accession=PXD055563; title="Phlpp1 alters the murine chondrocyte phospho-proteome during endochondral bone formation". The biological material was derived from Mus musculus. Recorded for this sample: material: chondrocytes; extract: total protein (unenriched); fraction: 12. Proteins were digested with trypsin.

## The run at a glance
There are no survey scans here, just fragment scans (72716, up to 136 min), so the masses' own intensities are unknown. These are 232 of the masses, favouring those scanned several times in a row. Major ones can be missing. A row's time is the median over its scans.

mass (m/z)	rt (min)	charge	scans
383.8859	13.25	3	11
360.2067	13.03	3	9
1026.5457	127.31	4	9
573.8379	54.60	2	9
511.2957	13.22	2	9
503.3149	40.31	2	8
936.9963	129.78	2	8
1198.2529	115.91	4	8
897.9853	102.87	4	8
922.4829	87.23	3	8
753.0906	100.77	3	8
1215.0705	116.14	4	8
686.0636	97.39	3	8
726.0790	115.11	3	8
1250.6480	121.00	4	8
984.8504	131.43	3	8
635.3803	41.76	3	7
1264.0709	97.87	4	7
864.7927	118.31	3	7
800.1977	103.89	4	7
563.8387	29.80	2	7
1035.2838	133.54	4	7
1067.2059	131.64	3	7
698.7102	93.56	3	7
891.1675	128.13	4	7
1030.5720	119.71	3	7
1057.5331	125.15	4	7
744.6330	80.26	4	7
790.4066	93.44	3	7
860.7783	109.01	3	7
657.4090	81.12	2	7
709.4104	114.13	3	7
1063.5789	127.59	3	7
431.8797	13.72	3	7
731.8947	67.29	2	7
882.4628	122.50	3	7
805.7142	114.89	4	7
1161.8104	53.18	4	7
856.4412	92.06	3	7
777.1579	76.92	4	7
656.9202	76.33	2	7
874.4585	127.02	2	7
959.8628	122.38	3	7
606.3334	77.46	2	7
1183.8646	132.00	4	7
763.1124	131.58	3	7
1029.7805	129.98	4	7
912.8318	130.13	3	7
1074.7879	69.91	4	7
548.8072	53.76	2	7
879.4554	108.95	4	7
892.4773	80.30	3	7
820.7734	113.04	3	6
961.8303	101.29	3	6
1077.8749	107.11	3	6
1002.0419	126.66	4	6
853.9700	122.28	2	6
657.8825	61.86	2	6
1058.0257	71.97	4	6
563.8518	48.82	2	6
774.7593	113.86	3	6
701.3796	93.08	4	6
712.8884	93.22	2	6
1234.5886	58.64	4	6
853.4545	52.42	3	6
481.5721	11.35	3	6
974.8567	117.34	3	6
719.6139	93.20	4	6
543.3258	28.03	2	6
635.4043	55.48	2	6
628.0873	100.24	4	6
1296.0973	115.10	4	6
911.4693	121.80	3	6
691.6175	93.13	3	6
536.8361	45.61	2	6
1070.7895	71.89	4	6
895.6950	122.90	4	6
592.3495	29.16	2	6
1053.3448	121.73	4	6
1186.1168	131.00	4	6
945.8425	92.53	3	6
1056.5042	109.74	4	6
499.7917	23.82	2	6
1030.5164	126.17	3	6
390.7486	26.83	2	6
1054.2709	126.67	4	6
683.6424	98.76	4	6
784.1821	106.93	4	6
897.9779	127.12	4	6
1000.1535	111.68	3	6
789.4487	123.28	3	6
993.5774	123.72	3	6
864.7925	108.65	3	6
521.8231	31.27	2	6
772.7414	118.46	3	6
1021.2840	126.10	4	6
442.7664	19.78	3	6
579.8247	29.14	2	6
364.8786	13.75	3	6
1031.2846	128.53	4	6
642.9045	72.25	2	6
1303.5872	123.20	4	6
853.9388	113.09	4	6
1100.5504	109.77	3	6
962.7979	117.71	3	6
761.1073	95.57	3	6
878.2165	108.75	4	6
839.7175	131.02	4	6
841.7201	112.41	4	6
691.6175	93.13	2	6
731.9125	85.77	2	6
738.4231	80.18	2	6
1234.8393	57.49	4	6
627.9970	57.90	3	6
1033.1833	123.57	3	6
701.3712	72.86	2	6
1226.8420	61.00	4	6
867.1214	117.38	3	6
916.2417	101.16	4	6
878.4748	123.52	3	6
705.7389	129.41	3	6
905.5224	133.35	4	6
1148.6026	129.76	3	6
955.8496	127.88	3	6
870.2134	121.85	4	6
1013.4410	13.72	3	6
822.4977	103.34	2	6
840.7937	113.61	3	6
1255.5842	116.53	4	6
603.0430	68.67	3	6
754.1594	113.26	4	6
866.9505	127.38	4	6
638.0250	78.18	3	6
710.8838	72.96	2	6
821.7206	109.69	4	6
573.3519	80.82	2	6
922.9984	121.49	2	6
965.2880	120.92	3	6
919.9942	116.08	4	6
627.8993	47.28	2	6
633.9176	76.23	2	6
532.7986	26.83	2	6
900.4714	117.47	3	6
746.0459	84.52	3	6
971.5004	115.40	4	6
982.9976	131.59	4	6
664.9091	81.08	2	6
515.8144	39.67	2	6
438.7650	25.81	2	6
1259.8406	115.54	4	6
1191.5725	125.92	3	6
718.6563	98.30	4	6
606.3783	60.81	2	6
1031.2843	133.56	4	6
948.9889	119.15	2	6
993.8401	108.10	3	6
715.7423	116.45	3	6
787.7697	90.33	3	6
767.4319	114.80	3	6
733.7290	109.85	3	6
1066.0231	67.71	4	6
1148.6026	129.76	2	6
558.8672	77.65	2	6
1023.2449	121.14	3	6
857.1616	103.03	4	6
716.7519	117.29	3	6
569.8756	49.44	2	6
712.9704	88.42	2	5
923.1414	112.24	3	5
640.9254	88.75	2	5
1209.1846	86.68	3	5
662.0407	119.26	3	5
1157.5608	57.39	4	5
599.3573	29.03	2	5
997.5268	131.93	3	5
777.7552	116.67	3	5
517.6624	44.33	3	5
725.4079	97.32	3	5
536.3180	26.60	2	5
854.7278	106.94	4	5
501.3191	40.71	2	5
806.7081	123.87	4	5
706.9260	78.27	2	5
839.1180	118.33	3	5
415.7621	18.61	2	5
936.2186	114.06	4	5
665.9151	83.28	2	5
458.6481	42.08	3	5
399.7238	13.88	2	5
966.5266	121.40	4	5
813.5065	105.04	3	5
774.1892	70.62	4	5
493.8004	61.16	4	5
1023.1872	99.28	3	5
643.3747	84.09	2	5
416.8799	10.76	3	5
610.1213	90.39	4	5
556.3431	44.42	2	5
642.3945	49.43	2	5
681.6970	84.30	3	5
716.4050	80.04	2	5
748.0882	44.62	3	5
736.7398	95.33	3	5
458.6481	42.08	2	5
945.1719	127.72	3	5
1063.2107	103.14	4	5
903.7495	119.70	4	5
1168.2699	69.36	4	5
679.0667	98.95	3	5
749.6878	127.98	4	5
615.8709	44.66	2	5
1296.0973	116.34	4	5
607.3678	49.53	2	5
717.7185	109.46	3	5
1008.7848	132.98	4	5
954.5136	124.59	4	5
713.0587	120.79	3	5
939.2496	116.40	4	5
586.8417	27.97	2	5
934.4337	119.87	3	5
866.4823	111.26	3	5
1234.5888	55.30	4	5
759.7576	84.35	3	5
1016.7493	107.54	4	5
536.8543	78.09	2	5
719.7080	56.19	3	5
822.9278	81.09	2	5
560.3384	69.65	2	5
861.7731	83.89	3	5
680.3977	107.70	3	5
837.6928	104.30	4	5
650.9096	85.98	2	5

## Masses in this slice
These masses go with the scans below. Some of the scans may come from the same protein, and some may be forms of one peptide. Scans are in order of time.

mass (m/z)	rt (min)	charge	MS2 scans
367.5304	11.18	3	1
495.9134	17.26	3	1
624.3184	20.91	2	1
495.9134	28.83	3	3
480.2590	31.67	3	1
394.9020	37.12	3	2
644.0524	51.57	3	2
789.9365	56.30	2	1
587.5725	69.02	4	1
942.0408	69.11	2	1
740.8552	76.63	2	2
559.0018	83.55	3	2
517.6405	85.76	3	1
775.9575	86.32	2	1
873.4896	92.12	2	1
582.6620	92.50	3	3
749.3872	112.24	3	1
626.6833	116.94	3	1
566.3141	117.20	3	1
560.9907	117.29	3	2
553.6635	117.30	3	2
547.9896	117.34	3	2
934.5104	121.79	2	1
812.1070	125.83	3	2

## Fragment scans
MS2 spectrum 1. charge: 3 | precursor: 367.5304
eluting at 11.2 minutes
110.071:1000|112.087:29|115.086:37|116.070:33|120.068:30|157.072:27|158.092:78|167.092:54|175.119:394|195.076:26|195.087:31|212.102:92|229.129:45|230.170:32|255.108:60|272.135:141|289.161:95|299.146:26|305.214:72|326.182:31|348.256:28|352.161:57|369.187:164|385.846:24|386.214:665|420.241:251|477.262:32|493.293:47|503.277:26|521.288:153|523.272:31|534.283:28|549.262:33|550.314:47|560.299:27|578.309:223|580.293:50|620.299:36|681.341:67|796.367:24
Top hit: (+304.21)-DTGHPNR (secure)
From: Mitogen-activated protein kinase kinase kinase 3 (Map3k3, Q61084)
Explained peaks: imm H = 110.071; imm R-NH3 = 112.087; y1-NH3 = 158.092; int. GH-CO = 167.092; y1 = 175.119; int. GH = 195.087; int. PN = 212.102; y2-NH3 = 272.135; y2 = 289.161; intact tag = 305.214; y3-NH3 = 369.187; y3 = 386.214; b1 = 420.241; a2 = 493.293; b2-H2O = 503.277; b2 = 521.288; y4 = 523.272; a3 = 550.314; b3-H2O = 560.299; b3 = 578.309; y5 = 580.293; y6 = 681.341

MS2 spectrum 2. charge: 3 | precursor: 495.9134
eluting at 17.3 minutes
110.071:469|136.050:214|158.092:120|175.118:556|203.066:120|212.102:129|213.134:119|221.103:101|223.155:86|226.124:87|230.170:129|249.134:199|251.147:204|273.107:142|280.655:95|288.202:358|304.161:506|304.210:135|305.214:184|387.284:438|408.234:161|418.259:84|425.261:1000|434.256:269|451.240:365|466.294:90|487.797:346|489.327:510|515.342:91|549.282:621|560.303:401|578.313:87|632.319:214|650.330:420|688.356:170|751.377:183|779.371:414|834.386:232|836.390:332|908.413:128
Top hit: (+304.21)-EDTEEH(+15.99)HLR (probable)
From: Heterogeneous nuclear ribonucleoprotein A1 (Hnrnpa1, P49312) (or a close relative)
Explained peaks: imm H = 110.071; y1-NH3 = 158.092; y1 = 175.118; y3++ = 213.134; int. HL-CO = 223.155; int. HL = 251.147; y2 = 288.202; intact tag = 305.214; y3-NH3 = 408.234; y3 = 425.261; b1 = 434.256; b2 = 549.282; y4-H2O = 560.303; y4 = 578.313; b3-H2O = 632.319; b3 = 650.330; a4 = 751.377; b4 = 779.371; y6 = 836.390; b5 = 908.413

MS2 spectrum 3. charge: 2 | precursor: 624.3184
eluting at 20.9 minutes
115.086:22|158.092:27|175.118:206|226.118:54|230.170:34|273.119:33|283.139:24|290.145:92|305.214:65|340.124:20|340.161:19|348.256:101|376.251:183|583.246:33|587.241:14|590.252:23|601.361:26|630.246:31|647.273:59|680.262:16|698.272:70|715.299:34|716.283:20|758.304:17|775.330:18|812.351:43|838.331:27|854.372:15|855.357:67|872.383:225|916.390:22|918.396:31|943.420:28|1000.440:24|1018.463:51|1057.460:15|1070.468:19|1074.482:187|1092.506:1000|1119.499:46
Top hit: (+304.21)-APQGGGGEDR (secure)
From: Exosome complex component MTR3 (Exosc6, Q8BTW3)
Explained peaks: y1-NH3 = 158.092; y1 = 175.118; y2-NH3 = 273.119; int. PQG = 283.139; y2 = 290.145; intact tag = 305.214; int. PQGG = 340.161; a1 = 348.256; b1 = 376.251; y6 = 590.252; b3 = 601.361; y7-NH3 = 630.246; y7 = 647.273; y8-NH3 = 758.304; y8 = 775.330; y9-H2O = 854.372; y9-NH3 = 855.357; y9 = 872.383

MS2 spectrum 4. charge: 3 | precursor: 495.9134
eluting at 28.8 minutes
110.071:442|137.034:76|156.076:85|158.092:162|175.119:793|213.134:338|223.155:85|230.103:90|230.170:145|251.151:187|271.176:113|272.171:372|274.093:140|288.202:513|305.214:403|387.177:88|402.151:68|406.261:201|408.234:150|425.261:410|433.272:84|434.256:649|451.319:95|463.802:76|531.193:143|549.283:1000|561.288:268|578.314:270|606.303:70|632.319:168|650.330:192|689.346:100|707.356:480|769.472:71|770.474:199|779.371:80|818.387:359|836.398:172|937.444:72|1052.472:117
Same precursor as scan 2, but 12 min later. Shared peaks include scan 2's b3, b4, y1, y2, y3, y3++, y4 and y6.
Top hit: (+304.21)-EDTEEH(+15.99)HLR (probable)
From: Heterogeneous nuclear ribonucleoprotein A1 (Hnrnpa1, P49312) (or a close relative)
Explained peaks: imm H = 110.071; y1-NH3 = 158.092; y1 = 175.119; y3++ = 213.134; int. HL-CO = 223.155; int. HL = 251.151; y2-NH3 = 271.176; y2 = 288.202; intact tag = 305.214; a1 = 406.261; y3-NH3 = 408.234; y3 = 425.261; b1 = 434.256; b2 = 549.283; y4-NH3 = 561.288; y4 = 578.314; b3-H2O = 632.319; b3 = 650.330; y5-H2O = 689.346; y5 = 707.356; b4 = 779.371; y6-H2O = 818.387; y6 = 836.398; y7 = 937.444; y8 = 1052.472

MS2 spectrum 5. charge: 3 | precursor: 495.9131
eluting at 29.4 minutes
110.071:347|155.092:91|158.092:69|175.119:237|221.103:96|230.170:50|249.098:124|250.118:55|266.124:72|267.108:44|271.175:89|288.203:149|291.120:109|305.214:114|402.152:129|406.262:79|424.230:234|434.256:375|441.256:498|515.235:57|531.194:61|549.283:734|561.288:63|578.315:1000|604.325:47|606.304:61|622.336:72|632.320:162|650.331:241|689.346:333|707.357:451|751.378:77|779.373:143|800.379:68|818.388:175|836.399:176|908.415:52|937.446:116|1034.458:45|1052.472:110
The same precursor as scan 2, but 12 min later. A modification may sit on another residue here, which would move the fragments between the two sites. Recurring here: that scan's b2, b3, b4, b5, y1, y2, y4 and y6.
Top hit: (+304.21)-EDTEEHH(+15.99)LR (favoured)
From: Heterogeneous nuclear ribonucleoprotein A1 (Hnrnpa1, P49312) (or a close relative), if the peptide is right
Explained peaks: imm H = 110.071; y1-NH3 = 158.092; y1 = 175.119; int. EH-H2O = 249.098; int. EH = 267.108; y2-NH3 = 271.175; y2 = 288.203; int. HH(+15.99) = 291.120; intact tag = 305.214; a1 = 406.262; y3-NH3 = 424.230; b1 = 434.256; y3 = 441.256; b2 = 549.283; y4-NH3 = 561.288; y4 = 578.315; a3 = 622.336; b3-H2O = 632.320; b3 = 650.331; y5-H2O = 689.346; y5 = 707.357; a4 = 751.378; b4 = 779.373; y6-H2O = 818.388; y6 = 836.399; b5 = 908.415; y7 = 937.446; y8-H2O = 1034.458; y8 = 1052.472

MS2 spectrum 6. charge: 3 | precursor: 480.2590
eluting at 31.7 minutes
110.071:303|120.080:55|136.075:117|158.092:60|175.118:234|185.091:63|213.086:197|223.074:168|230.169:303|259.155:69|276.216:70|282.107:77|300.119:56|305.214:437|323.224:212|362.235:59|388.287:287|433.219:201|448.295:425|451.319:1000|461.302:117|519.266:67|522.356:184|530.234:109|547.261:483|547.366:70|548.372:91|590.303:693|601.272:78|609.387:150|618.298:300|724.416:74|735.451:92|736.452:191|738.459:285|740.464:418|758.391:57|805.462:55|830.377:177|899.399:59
Top hit: RFENAPDSAK(+304.21) (secure)
From: ELKS/Rab6-interacting/CAST family member 1 (Erc1, Q99MI1)
Explained peaks: imm F = 120.080; int. PDS-H2O = 282.107; int. PDS = 300.119; intact tag = 305.214; b3 = 433.219; y1 = 451.319; a4 = 519.266; y2 = 522.356; b4-NH3 = 530.234; b4 = 547.261; a5 = 590.303; b5-NH3 = 601.272; y3 = 609.387; b5 = 618.298; y4 = 724.416; b7 = 830.377; b8-H2O = 899.399

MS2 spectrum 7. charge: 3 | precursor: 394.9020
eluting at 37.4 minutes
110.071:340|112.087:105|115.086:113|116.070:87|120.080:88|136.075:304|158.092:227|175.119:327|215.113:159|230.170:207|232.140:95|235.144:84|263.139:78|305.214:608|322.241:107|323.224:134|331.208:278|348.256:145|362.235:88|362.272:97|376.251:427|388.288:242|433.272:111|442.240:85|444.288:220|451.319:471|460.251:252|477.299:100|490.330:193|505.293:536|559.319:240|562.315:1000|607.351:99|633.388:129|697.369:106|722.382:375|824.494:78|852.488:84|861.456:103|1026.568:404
Top hit: (+304.21)-RYVEVGR (secure)
From: Large ribosomal subunit protein eL14 (Rpl14, Q9CR57)
Explained peaks: imm R-NH3 = 112.087; imm Y = 136.075; y1-NH3 = 158.092; y1 = 175.119; y2-NH3 = 215.113; y2 = 232.140; intact tag = 305.214; y3 = 331.208; y4-H2O = 442.240; y4 = 460.251; y5 = 559.319; b2-NH3 = 607.351; y6 = 722.382; a4 = 824.494; b4 = 852.488

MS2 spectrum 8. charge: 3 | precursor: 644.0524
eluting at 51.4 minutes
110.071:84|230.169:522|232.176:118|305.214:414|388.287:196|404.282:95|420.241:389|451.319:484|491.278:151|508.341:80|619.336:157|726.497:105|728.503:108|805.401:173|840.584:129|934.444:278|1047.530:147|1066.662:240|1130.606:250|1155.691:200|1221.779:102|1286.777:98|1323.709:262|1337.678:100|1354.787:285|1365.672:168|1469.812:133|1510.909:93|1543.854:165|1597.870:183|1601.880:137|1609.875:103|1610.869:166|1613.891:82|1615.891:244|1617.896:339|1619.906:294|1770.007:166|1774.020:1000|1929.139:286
Top hit: (+304.21)-DAQGEELK(+304.21)K(+304.21) (secure)
From: ELKS/Rab6-interacting/CAST family member 1 (Erc1, Q99MI1)
Explained peaks: intact tag = 305.214; b1 = 420.241; y1 = 451.319; b2 = 491.278; b3 = 619.336; b5 = 805.401; b6 = 934.444; b7 = 1047.530; y8 = 1510.909

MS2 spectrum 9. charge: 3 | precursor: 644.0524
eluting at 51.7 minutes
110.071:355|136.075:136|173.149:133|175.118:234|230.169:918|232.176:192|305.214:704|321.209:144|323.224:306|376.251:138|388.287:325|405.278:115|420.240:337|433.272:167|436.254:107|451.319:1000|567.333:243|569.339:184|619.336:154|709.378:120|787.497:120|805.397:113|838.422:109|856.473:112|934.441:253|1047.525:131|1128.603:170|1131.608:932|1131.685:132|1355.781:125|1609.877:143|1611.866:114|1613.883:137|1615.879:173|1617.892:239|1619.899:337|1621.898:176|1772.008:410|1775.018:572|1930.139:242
Same precursor as scan 8 and at about the same time. Shared peaks include that scan's b1, b3, b5, b6, b7 and y1.
Top hit: (+304.21)-DAQGEELK(+304.21)K(+304.21) (secure)
From: ELKS/Rab6-interacting/CAST family member 1 (Erc1, Q99MI1)
Explained peaks: intact tag = 305.214; b1 = 420.240; y1 = 451.319; b3 = 619.336; b5 = 805.397; b6 = 934.441; b7 = 1047.525; prec = 1930.139

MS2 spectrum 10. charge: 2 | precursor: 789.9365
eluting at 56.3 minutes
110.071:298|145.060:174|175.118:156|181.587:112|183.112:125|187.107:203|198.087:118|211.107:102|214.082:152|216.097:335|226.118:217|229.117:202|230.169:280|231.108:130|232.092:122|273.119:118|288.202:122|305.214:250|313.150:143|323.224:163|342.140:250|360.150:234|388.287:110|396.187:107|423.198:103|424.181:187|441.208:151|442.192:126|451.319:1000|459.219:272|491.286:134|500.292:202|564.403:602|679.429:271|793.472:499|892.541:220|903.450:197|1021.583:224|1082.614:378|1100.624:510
Top hit: VSGSQVEVNDIK(+304.21) (secure)
From: SLIT-ROBO Rho GTPase-activating protein 2 (Srgap2, Q91Z67) (or a close relative)
Explained peaks: int. SG = 145.060; b2 = 187.107; int. SQ-H2O = 198.087; int. VE-H2O = 211.107; int. SGS-H2O = 214.082; int. SQ = 216.097; b3-H2O = 226.118; int. VE = 229.117; int. SGS = 232.092; int. GSQ = 273.119; intact tag = 305.214; b4-H2O = 313.150; int. SGSQ = 360.150; b5-H2O = 441.208; b5-NH3 = 442.192; y1 = 451.319; b5 = 459.219; y2 = 564.403; y3 = 679.429; y4 = 793.472; y5 = 892.541; y6 = 1021.583

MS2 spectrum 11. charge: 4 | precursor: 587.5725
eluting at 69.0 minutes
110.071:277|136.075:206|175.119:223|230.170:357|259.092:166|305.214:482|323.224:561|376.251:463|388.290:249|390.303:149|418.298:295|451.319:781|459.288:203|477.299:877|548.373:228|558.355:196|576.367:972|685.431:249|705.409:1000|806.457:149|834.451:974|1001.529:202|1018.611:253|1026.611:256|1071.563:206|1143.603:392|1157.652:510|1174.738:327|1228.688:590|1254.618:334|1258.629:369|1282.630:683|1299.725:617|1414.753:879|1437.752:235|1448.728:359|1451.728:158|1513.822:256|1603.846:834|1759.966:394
Top hit: (+304.21)-ATVEEVDAAMNARPHK(+304.21) (secure)
From: Heterogeneous nuclear ribonucleoprotein A1 (Hnrnpa1, P49312)
Explained peaks: imm H = 110.071; int. EE = 259.092; intact tag = 305.214; b1 = 376.251; y1 = 451.319; b2-H2O = 459.288; b2 = 477.299; a3 = 548.373; b3-H2O = 558.355; b3 = 576.367; y3 = 685.431; b4 = 705.409; a5 = 806.457; b5 = 834.451; y6 = 1026.611; y7 = 1157.652; y8 = 1228.688; y9 = 1299.725; y10 = 1414.753; y11 = 1513.822

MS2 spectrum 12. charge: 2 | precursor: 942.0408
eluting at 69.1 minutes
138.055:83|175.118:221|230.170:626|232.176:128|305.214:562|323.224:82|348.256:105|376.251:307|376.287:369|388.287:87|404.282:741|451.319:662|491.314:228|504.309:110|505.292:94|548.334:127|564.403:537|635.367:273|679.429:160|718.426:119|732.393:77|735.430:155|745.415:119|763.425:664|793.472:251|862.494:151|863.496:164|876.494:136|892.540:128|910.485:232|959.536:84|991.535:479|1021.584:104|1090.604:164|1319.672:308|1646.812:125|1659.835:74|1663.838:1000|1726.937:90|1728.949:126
Against scan 10, the neutral mass is about 304.21 Da heavier. Recurring here: scan 10's y1, y2, y3, y4, y5 and y6. Shifted by that mass: scan 10's b2 to 491.314, b5 to 763.425.
Top hit: (+304.21)-VSGSQVEVNDIK(+304.21) (secure)
From: SLIT-ROBO Rho GTPase-activating protein 2 (Srgap2, Q91Z67) (or a close relative)
Explained peaks: intact tag = 305.214; a1 = 376.287; b1 = 404.282; y1 = 451.319; b2 = 491.314; b3 = 548.334; y2 = 564.403; b4 = 635.367; y3 = 679.429; a5 = 735.430; b5-H2O = 745.415; b5 = 763.425; y4 = 793.472; b6 = 862.494; b6 iso1 = 863.496; y5 = 892.540; b7 = 991.535; y6 = 1021.584; b8 = 1090.604; b10 = 1319.672

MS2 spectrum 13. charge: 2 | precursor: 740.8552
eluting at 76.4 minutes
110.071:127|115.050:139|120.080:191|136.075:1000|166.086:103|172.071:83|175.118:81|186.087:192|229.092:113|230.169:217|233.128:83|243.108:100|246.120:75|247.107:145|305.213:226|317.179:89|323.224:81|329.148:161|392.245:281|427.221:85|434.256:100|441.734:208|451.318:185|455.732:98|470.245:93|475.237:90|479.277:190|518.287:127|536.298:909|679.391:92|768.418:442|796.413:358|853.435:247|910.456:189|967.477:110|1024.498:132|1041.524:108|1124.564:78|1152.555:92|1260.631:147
Top hit: (+304.21)-SSGPYGGGGQYF (secure)
From: Heterogeneous nuclear ribonucleoprotein A1 (Hnrnpa1, P49312)
Explained peaks: int. GG = 115.050; imm F = 120.080; imm Y = 136.075; y1 = 166.086; int. GGG = 172.071; int. GQ = 186.087; int. GGGG = 229.092; int. GGQ = 243.108; intact tag = 305.213; y2 = 329.148; b1 = 392.245; b2 = 479.277; b3-H2O = 518.287; b3 = 536.298; a5 = 768.418; b5 = 796.413; b6 = 853.435; b7 = 910.456; b8 = 967.477; b9 = 1024.498; a10 = 1124.564; b10 = 1152.555

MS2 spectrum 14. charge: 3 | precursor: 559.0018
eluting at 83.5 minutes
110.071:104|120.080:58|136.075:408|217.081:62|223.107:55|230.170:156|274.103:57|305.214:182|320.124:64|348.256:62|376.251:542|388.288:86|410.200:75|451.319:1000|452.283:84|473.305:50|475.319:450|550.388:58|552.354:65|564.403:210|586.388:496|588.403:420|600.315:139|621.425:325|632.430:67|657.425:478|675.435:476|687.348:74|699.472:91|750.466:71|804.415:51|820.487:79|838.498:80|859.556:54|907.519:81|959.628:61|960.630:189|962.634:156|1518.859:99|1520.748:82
Top hit: (+304.21)-AVLSYSEGLK(+304.21) (secure)
From: Tetratricopeptide repeat protein 4 (Ttc4, Q8R3H9)
Explained peaks: imm Y = 136.075; int. SE = 217.081; int. SEG = 274.103; intact tag = 305.214; a1 = 348.256; b1 = 376.251; y1 = 451.319; b2 = 475.319; y2 = 564.403; b3 = 588.403; y3 = 621.425; b4-H2O = 657.425; b4 = 675.435; y4 = 750.466; b5-H2O = 820.487; b5 = 838.498; b6-H2O = 907.519

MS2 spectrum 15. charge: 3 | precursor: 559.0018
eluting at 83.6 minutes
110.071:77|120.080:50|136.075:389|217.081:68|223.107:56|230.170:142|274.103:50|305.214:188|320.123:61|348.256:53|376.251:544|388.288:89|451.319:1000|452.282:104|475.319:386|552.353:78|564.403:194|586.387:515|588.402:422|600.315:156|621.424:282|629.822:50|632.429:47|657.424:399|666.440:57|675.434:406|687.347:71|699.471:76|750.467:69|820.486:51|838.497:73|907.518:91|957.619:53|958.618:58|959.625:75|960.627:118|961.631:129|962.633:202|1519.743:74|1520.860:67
The same precursor as scan 14 and at about the same time. Recurring here: that scan's b2, b3, b4, b5, y1, y2, y3 and y4.
Top hit: (+304.21)-AVLSYSEGLK(+304.21) (secure)
From: Tetratricopeptide repeat protein 4 (Ttc4, Q8R3H9)
Explained peaks: imm Y = 136.075; int. SE = 217.081; int. SEG = 274.103; intact tag = 305.214; a1 = 348.256; b1 = 376.251; y1 = 451.319; b2 = 475.319; y2 = 564.403; b3 = 588.402; y3 = 621.424; b4-H2O = 657.424; b4 = 675.434; y4 = 750.467; b5-H2O = 820.486; b5 = 838.497; b6-H2O = 907.518

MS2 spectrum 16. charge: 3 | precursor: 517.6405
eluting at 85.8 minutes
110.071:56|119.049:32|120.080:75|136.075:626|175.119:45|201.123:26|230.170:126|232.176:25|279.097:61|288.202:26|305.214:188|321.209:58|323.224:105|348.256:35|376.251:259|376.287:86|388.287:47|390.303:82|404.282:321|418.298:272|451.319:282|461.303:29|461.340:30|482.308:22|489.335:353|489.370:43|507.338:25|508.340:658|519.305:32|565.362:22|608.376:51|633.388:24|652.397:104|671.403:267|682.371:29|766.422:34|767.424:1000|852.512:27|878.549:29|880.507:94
Top hit: (+304.21)-AIYDIYGK(+304.21) (secure)
From: DnaJ homolog subfamily C member 11 (Dnajc11, Q5U458)
Explained peaks: imm Y = 136.075; int. YD = 279.097; intact tag = 305.214; a1 = 348.256; b1 = 376.251; y1 = 451.319; a2 = 461.340; b2 = 489.335; y2 = 508.340; b3 = 652.397; y3 = 671.403; b4 = 767.424; a5 = 852.512; b5 = 880.507

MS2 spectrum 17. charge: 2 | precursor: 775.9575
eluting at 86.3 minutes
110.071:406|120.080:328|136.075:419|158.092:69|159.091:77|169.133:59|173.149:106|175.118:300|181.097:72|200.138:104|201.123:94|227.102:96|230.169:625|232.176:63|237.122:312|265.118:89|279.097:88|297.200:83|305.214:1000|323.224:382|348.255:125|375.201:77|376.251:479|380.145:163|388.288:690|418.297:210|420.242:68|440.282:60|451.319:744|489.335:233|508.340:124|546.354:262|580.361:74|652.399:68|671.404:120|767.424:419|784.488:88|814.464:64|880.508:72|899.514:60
Same neutral mass as scan 16, in a different charge state. Shared peaks include scan 16's b1, b2, b3, b4, b5, y1, y2 and y3.
Top hit: (+304.21)-AIYDIYGK(+304.21) (secure)
From: DnaJ homolog subfamily C member 11 (Dnajc11, Q5U458)
Explained peaks: imm Y = 136.075; intact tag = 305.214; a1 = 348.255; b1 = 376.251; y1 = 451.319; b2 = 489.335; y2 = 508.340; b3 = 652.399; y3 = 671.404; b4 = 767.424; y4 = 784.488; b5 = 880.508; y5 = 899.514

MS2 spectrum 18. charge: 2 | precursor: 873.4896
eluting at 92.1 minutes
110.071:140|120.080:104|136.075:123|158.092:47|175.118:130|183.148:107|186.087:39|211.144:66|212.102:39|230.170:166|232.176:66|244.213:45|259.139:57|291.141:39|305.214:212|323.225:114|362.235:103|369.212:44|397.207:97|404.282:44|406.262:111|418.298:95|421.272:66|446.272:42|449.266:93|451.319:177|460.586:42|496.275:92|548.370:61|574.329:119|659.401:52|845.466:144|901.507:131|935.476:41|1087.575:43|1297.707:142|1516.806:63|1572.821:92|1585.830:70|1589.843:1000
Top hit: (+304.21)-GSPLGEVVEQGLTR (secure)
From: Small ribosomal subunit protein mS29 (Dap3, Q9ER88)
Explained peaks: y1-NH3 = 158.092; y1 = 175.118; y2-NH3 = 259.139; intact tag = 305.214; b1 = 362.235; int. PLGE = 397.207; a2 = 421.272; y4 = 446.272; b2 = 449.266; int. PLGEV = 496.275; y5 = 574.329; b4 = 659.401; b6 = 845.466; y8 = 901.507; y10 = 1087.575; y12 = 1297.707

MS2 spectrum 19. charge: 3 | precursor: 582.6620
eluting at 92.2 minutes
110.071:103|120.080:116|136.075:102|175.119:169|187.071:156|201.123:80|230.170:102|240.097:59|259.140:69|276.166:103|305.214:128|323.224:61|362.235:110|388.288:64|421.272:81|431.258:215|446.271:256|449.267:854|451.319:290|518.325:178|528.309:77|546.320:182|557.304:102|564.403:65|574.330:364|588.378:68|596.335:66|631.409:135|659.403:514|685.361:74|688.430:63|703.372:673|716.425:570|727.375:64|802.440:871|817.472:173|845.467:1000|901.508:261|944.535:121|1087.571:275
Same neutral mass as scan 18, in a different charge state and at about the same time. Recurring here: scan 18's b2, b4, b6, y1, y4, y5, y8 and y10.
Top hit: (+304.21)-GSPLGEVVEQGLTR (secure)
From: Small ribosomal subunit protein mS29 (Dap3, Q9ER88)
Explained peaks: y1 = 175.119; int. GE = 187.071; y2-NH3 = 259.140; y2 = 276.166; intact tag = 305.214; b1 = 362.235; a2 = 421.272; b2-H2O = 431.258; y4 = 446.271; b2 = 449.267; a3 = 518.325; b3-H2O = 528.309; b3 = 546.320; y5-NH3 = 557.304; y5 = 574.330; a4 = 631.409; b4 = 659.403; y6-H2O = 685.361; a5 = 688.430; y6 = 703.372; b5 = 716.425; y7 = 802.440; a6 = 817.472; b6 = 845.467; y8 = 901.508; b7 = 944.535; y10 = 1087.571

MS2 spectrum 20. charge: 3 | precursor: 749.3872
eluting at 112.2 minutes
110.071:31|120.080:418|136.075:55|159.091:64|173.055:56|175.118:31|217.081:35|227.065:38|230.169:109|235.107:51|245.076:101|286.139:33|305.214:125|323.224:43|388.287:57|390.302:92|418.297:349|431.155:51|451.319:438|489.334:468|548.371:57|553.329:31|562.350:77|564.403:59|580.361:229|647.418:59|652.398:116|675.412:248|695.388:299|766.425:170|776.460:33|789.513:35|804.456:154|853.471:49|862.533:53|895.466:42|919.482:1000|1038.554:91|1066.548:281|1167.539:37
Top hit: (+304.21)-IAWEDFLGDEADEK(+304.21) (secure)
From: Claudin domain-containing protein 1 (Cldnd1, Q9CQX5)
Explained peaks: imm F = 120.080; imm W = 159.091; int. GD = 173.055; int. ED-CO = 217.081; int. ED-H2O = 227.065; int. ED = 245.076; int. LGD = 286.139; intact tag = 305.214; a1 = 390.302; b1 = 418.297; int. WED = 431.155; y1 = 451.319; b2 = 489.334; y2-H2O = 562.350; y2 = 580.361; a3 = 647.418; b3 = 675.412; y3 = 695.388; y4 = 766.425; a4 = 776.460; b4 = 804.456; y5 = 895.466; b5 = 919.482; a6 = 1038.554; b6 = 1066.548

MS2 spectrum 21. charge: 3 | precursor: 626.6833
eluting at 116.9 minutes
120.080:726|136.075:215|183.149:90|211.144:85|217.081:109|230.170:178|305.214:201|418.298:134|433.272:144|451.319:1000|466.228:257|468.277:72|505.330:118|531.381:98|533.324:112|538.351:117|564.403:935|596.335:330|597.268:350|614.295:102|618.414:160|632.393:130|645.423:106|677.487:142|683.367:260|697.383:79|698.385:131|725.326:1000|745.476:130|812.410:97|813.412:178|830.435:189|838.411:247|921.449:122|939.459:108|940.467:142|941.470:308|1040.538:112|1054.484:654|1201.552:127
Top hit: (+304.21)-C(+57.02)MQ(+0.98)LTDFILK(+304.21) (uncertain)
From: Large ribosomal subunit protein eL14 (Rpl14, Q9CR57), if the peptide is right
Explained peaks: imm F = 120.080; int. TD = 217.081; intact tag = 305.214; y1 = 451.319; y2 = 564.403; y3 = 677.487; b3 = 725.326; b4 = 838.411; b5-H2O = 921.449; b5 = 939.459; b6 = 1054.484; b7 = 1201.552

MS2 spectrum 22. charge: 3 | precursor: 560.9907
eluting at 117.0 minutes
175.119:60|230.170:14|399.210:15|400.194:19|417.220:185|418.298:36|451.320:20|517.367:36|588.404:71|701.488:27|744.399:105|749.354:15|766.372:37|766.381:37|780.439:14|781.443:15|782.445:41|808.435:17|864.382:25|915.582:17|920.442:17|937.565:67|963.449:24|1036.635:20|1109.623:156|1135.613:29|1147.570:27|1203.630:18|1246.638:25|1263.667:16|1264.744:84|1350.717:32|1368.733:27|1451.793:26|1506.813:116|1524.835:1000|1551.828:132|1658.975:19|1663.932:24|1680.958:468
Top hit: (+304.21)-LVAIVDVIDQNR with a sodium ion in place of a proton (+21.982 Da); the site is not settled (probable)
From: Large ribosomal subunit protein eL14 (Rpl14, Q9CR57)
Explained peaks: y1 = 175.119; y3-H2O = 399.210; y3-NH3 = 400.194; y3 = 417.220; b1 = 418.298; b2 = 517.367; b3 = 588.404; b4 = 701.488; y6 = 744.399; y7-NH3 = 864.382; b6 = 937.565; y8-NH3 = 963.449; b7 = 1036.635; y10-NH3 = 1147.570; y11-NH3 = 1246.638; y11 = 1263.667; b9 = 1264.744; prec = 1680.958

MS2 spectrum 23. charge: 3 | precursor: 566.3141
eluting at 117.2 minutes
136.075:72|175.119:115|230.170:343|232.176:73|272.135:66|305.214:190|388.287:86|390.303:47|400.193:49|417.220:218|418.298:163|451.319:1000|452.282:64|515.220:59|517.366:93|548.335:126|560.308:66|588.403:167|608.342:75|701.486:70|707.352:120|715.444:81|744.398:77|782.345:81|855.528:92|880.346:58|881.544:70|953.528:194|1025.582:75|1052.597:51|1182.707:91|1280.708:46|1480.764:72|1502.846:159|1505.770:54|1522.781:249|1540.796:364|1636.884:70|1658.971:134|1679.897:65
Relative to scan 22, this peptide measures about 15.97 Da heavier. Shared peaks include scan 22's b1, b2, b3, b4, y1, y3 and y6. Moved by the same mass: scan 22's b6 to 953.528, b7 to 1052.597, b9 to 1280.708.
Top hit: (+304.21)-LVAIVDVIDQNR and a calcium ion in place of two protons (+37.947 Da), position not fixed by the fragments (probable)
From: Large ribosomal subunit protein eL14 (Rpl14, Q9CR57)
Explained peaks: y1 = 175.119; y2-NH3 = 272.135; intact tag = 305.214; a1 = 390.303; y3-NH3 = 400.193; y3 = 417.220; b1 = 418.298; y4-NH3 = 515.220; b2 = 517.366; prec-H2O+++ = 560.308; b3 = 588.403; b4 = 701.486; y6 = 744.398; y7-NH3 = 880.346; b6 = 953.528; b7 = 1052.597; b9 = 1280.708; b11-NH3 = 1505.770

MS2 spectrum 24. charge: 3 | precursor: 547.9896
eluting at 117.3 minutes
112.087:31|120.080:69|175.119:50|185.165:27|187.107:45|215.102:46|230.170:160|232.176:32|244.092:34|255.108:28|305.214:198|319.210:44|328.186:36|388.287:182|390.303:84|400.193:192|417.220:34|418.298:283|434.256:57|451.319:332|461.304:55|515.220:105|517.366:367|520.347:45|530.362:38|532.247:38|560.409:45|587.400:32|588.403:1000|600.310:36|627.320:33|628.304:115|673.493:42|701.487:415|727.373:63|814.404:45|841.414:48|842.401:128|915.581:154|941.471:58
Top hit: no peptide assigned

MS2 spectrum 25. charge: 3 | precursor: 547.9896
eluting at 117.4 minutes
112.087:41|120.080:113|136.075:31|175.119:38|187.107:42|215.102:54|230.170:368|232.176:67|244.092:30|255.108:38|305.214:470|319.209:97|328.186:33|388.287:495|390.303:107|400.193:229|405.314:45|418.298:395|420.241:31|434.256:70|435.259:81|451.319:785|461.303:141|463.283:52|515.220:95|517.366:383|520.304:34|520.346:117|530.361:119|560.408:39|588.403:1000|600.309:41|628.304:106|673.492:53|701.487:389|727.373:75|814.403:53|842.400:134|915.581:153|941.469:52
Relative to scan 22, the neutral mass is about 39.00 Da lighter. Recurring here: scan 22's b1, b2, b3, b4 and y1.
Top hit: (+304.21)-LVAIVDVIDQN(-17.03)R (favoured); (+304.21)-LVAIVDVIDQ(-17.03)NR (outside chance)
From: Large ribosomal subunit protein eL14 (Rpl14, Q9CR57), if the peptide is right
Explained peaks (first sequence): imm R-NH3 = 112.087; y1 = 175.119; int. VD-CO = 187.107; int. VD = 215.102; int. DQ = 244.092; y2-NH3 = 255.108; intact tag = 305.214; int. IVD = 328.186; a1 = 390.303; y3 = 400.193; b1 = 418.298; y4 = 515.220; b2 = 517.366; a3 = 560.408; b3 = 588.403; y5 = 628.304; a4 = 673.492; b4 = 701.487; y6 = 727.373; y7 = 842.400; b6 = 915.581; y8 = 941.469

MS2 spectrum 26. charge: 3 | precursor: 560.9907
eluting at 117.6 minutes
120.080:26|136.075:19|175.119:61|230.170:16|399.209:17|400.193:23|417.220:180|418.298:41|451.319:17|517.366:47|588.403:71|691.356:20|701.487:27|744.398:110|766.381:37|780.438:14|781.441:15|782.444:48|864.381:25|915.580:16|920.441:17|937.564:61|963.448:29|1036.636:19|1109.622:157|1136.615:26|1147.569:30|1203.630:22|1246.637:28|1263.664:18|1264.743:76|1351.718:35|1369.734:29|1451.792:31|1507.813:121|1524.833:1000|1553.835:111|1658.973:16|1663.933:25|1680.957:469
Same precursor as scan 22. The peaks in common include scan 22's b4, b6, b7, b9, y1, y3, y6 and y11.
Top hit: (+304.21)-LVAIVDVIDQNR, carrying a sodium ion in place of a proton (+21.982 Da) at an undetermined site (probable)
From: Large ribosomal subunit protein eL14 (Rpl14, Q9CR57)
Explained peaks: y1 = 175.119; y3-H2O = 399.209; y3-NH3 = 400.193; y3 = 417.220; b1 = 418.298; b2 = 517.366; b3 = 588.403; b4 = 701.487; y6 = 744.398; y7-NH3 = 864.381; b6 = 937.564; y8-NH3 = 963.448; b7 = 1036.636; y10-NH3 = 1147.569; y11-NH3 = 1246.637; y11 = 1263.664; b9 = 1264.743; prec = 1680.957

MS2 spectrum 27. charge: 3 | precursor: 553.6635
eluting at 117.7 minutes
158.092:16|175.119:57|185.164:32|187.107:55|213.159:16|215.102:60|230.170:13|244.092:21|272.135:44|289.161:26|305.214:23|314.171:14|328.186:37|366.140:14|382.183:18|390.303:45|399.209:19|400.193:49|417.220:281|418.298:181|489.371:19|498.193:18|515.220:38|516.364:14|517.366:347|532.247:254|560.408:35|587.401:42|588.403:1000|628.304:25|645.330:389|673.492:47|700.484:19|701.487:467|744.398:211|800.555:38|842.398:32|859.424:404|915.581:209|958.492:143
Relative to scan 22, this peptide measures about 21.98 Da lighter. Shared peaks include scan 22's b1, b2, b3, b4, y1, y3 and y6. Shifted by that mass: scan 22's b6 to 915.581.
Top hit: (+304.21)-LVAIVDVIDQNR (secure)
From: Large ribosomal subunit protein eL14 (Rpl14, Q9CR57)
Explained peaks: y1-NH3 = 158.092; y1 = 175.119; int. IV-CO = 185.164; int. VD-CO = 187.107; int. IV = 213.159; int. VD = 215.102; int. DQ = 244.092; y2-NH3 = 272.135; y2 = 289.161; intact tag = 305.214; int. VDV = 314.171; int. IVD = 328.186; a1 = 390.303; y3-H2O = 399.209; y3-NH3 = 400.193; y3 = 417.220; b1 = 418.298; a2 = 489.371; y4-NH3 = 515.220; b2 = 517.366; y4 = 532.247; a3 = 560.408; b3 = 588.403; y5-NH3 = 628.304; y5 = 645.330; a4 = 673.492; b4 = 701.487; y6 = 744.398; b5 = 800.555; y7-NH3 = 842.398; y7 = 859.424; b6 = 915.581; y8 = 958.492

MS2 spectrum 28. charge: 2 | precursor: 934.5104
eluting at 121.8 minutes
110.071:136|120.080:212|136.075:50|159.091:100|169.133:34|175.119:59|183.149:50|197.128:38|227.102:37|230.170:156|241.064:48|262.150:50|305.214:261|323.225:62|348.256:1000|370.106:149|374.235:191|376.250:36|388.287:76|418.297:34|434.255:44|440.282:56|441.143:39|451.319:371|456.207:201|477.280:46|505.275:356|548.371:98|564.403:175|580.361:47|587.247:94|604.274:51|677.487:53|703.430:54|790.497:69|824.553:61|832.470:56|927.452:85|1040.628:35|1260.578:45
Top hit: (+304.21)-C(+47.98)MQLTDFILK(+304.21) (probable)
From: Large ribosomal subunit protein eL14 (Rpl14, Q9CR57)
Explained peaks: imm F = 120.080; intact tag = 305.214; y1 = 451.319; b1 = 456.207; y2 = 564.403; b2 = 587.247; y3 = 677.487; y4 = 824.553; y6 = 1040.628

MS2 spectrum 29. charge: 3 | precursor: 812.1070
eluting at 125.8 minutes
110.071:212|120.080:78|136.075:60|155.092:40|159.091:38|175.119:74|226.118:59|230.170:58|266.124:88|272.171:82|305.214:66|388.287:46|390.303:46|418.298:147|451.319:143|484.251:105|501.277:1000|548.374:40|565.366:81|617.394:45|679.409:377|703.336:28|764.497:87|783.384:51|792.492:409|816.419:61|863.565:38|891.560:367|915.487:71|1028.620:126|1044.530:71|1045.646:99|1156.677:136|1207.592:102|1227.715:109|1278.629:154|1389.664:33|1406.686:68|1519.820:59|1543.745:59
Top hit: (+304.21)-LFNLVHQAYEVLSDPQTR (secure)
From: DnaJ homolog subfamily C member 11 (Dnajc11, Q5U458)
Explained peaks: imm H = 110.071; imm F = 120.080; imm Y = 136.075; y1 = 175.119; int. PQ = 226.118; int. HQ = 266.124; intact tag = 305.214; a1 = 390.303; b1 = 418.298; y4-NH3 = 484.251; y4 = 501.277; b2 = 565.366; b3 = 679.409; y6 = 703.336; a4 = 764.497; b4 = 792.492; y7 = 816.419; a5 = 863.565; b5 = 891.560; y8 = 915.487; b6 = 1028.620; y9 = 1044.530; b7 = 1156.677; y10 = 1207.592; b8 = 1227.715; y11 = 1278.629; y12-NH3 = 1389.664; y12 = 1406.686; b10 = 1519.820; y13 = 1543.745

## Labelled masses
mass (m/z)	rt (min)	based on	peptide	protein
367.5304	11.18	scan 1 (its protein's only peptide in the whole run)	(+304.21)-DTGHPNR	Map3k3 (rests on one peptide)
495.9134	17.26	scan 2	(+304.21)-EDTEEH(+15.99)HLR	Hnrnpa1 (or a close relative)
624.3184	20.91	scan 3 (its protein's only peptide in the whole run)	(+304.21)-APQGGGGEDR	Exosc6 (rests on one peptide)
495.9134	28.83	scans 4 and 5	(+304.21)-EDTEEH(+15.99)HLR	Hnrnpa1 (or a close relative)
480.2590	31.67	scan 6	RFENAPDSAK(+304.21)	Erc1
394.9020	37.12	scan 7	(+304.21)-RYVEVGR	Rpl14
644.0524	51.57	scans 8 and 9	(+304.21)-DAQGEELK(+304.21)K(+304.21)	Erc1
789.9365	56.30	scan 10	VSGSQVEVNDIK(+304.21)	Srgap2 (or a close relative)
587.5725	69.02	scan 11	(+304.21)-ATVEEVDAAMNARPHK(+304.21)	Hnrnpa1
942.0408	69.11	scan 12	(+304.21)-VSGSQVEVNDIK(+304.21)	Srgap2 (or a close relative)
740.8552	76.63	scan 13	(+304.21)-SSGPYGGGGQYF	Hnrnpa1
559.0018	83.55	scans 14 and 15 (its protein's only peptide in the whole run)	(+304.21)-AVLSYSEGLK(+304.21)	Ttc4 (rests on one peptide)
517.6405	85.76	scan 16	(+304.21)-AIYDIYGK(+304.21)	Dnajc11
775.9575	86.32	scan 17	(+304.21)-AIYDIYGK(+304.21)	Dnajc11
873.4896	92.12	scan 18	(+304.21)-GSPLGEVVEQGLTR	Dap3
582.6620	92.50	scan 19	(+304.21)-GSPLGEVVEQGLTR	Dap3
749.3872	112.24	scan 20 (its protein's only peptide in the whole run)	(+304.21)-IAWEDFLGDEADEK(+304.21)	Cldnd1 (rests on one peptide)
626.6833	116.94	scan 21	(+304.21)-C(+57.02)MQ(+0.98)LTDFILK(+304.21) (uncertain)	Rpl14, if the peptide is right
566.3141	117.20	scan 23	(+304.21)-LVAIVDVIDQNR plus a calcium ion in place of two protons (+37.947 Da), site not determined	Rpl14
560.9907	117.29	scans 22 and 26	(+304.21)-LVAIVDVIDQNR, carrying a sodium ion in place of a proton (+21.982 Da) at an undetermined site	Rpl14
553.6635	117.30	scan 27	(+304.21)-LVAIVDVIDQNR	Rpl14
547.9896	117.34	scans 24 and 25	(+304.21)-LVAIVDVIDQN(-17.03)R (uncertain)	Rpl14, if the peptide is right
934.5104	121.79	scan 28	(+304.21)-C(+47.98)MQLTDFILK(+304.21)	Rpl14
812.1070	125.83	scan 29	(+304.21)-LFNLVHQAYEVLSDPQTR	Dnajc11

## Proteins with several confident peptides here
- Scans 2, 4, 11 and 13: 3 peptides of Heterogeneous nuclear ribonucleoprotein A1 (Hnrnpa1, P49312). These scans cover residues 63-78, 114-122 and 285-296 of its 320 residues. 1 of the peptides could also come from a close relative. Scan 5 may belong here too.
- Scans 6, 8 and 9: 2 peptides of ELKS/Rab6-interacting/CAST family member 1 (Erc1, Q99MI1). These scans cover residues 367-376 and 451-459 of its 1120 residues.
- Scans 7, 22, 23, 26, 27 and 28: 3 peptides of Large ribosomal subunit protein eL14 (Rpl14, Q9CR57). These scans cover residues 5-11, 24-35 and 54-63 of its 217 residues. Scans 21 and 25 may belong here too.
- Scans 16, 17 and 29: 2 peptides of DnaJ homolog subfamily C member 11 (Dnajc11, Q5U458). These scans cover residues 58-83 of its 559 residues.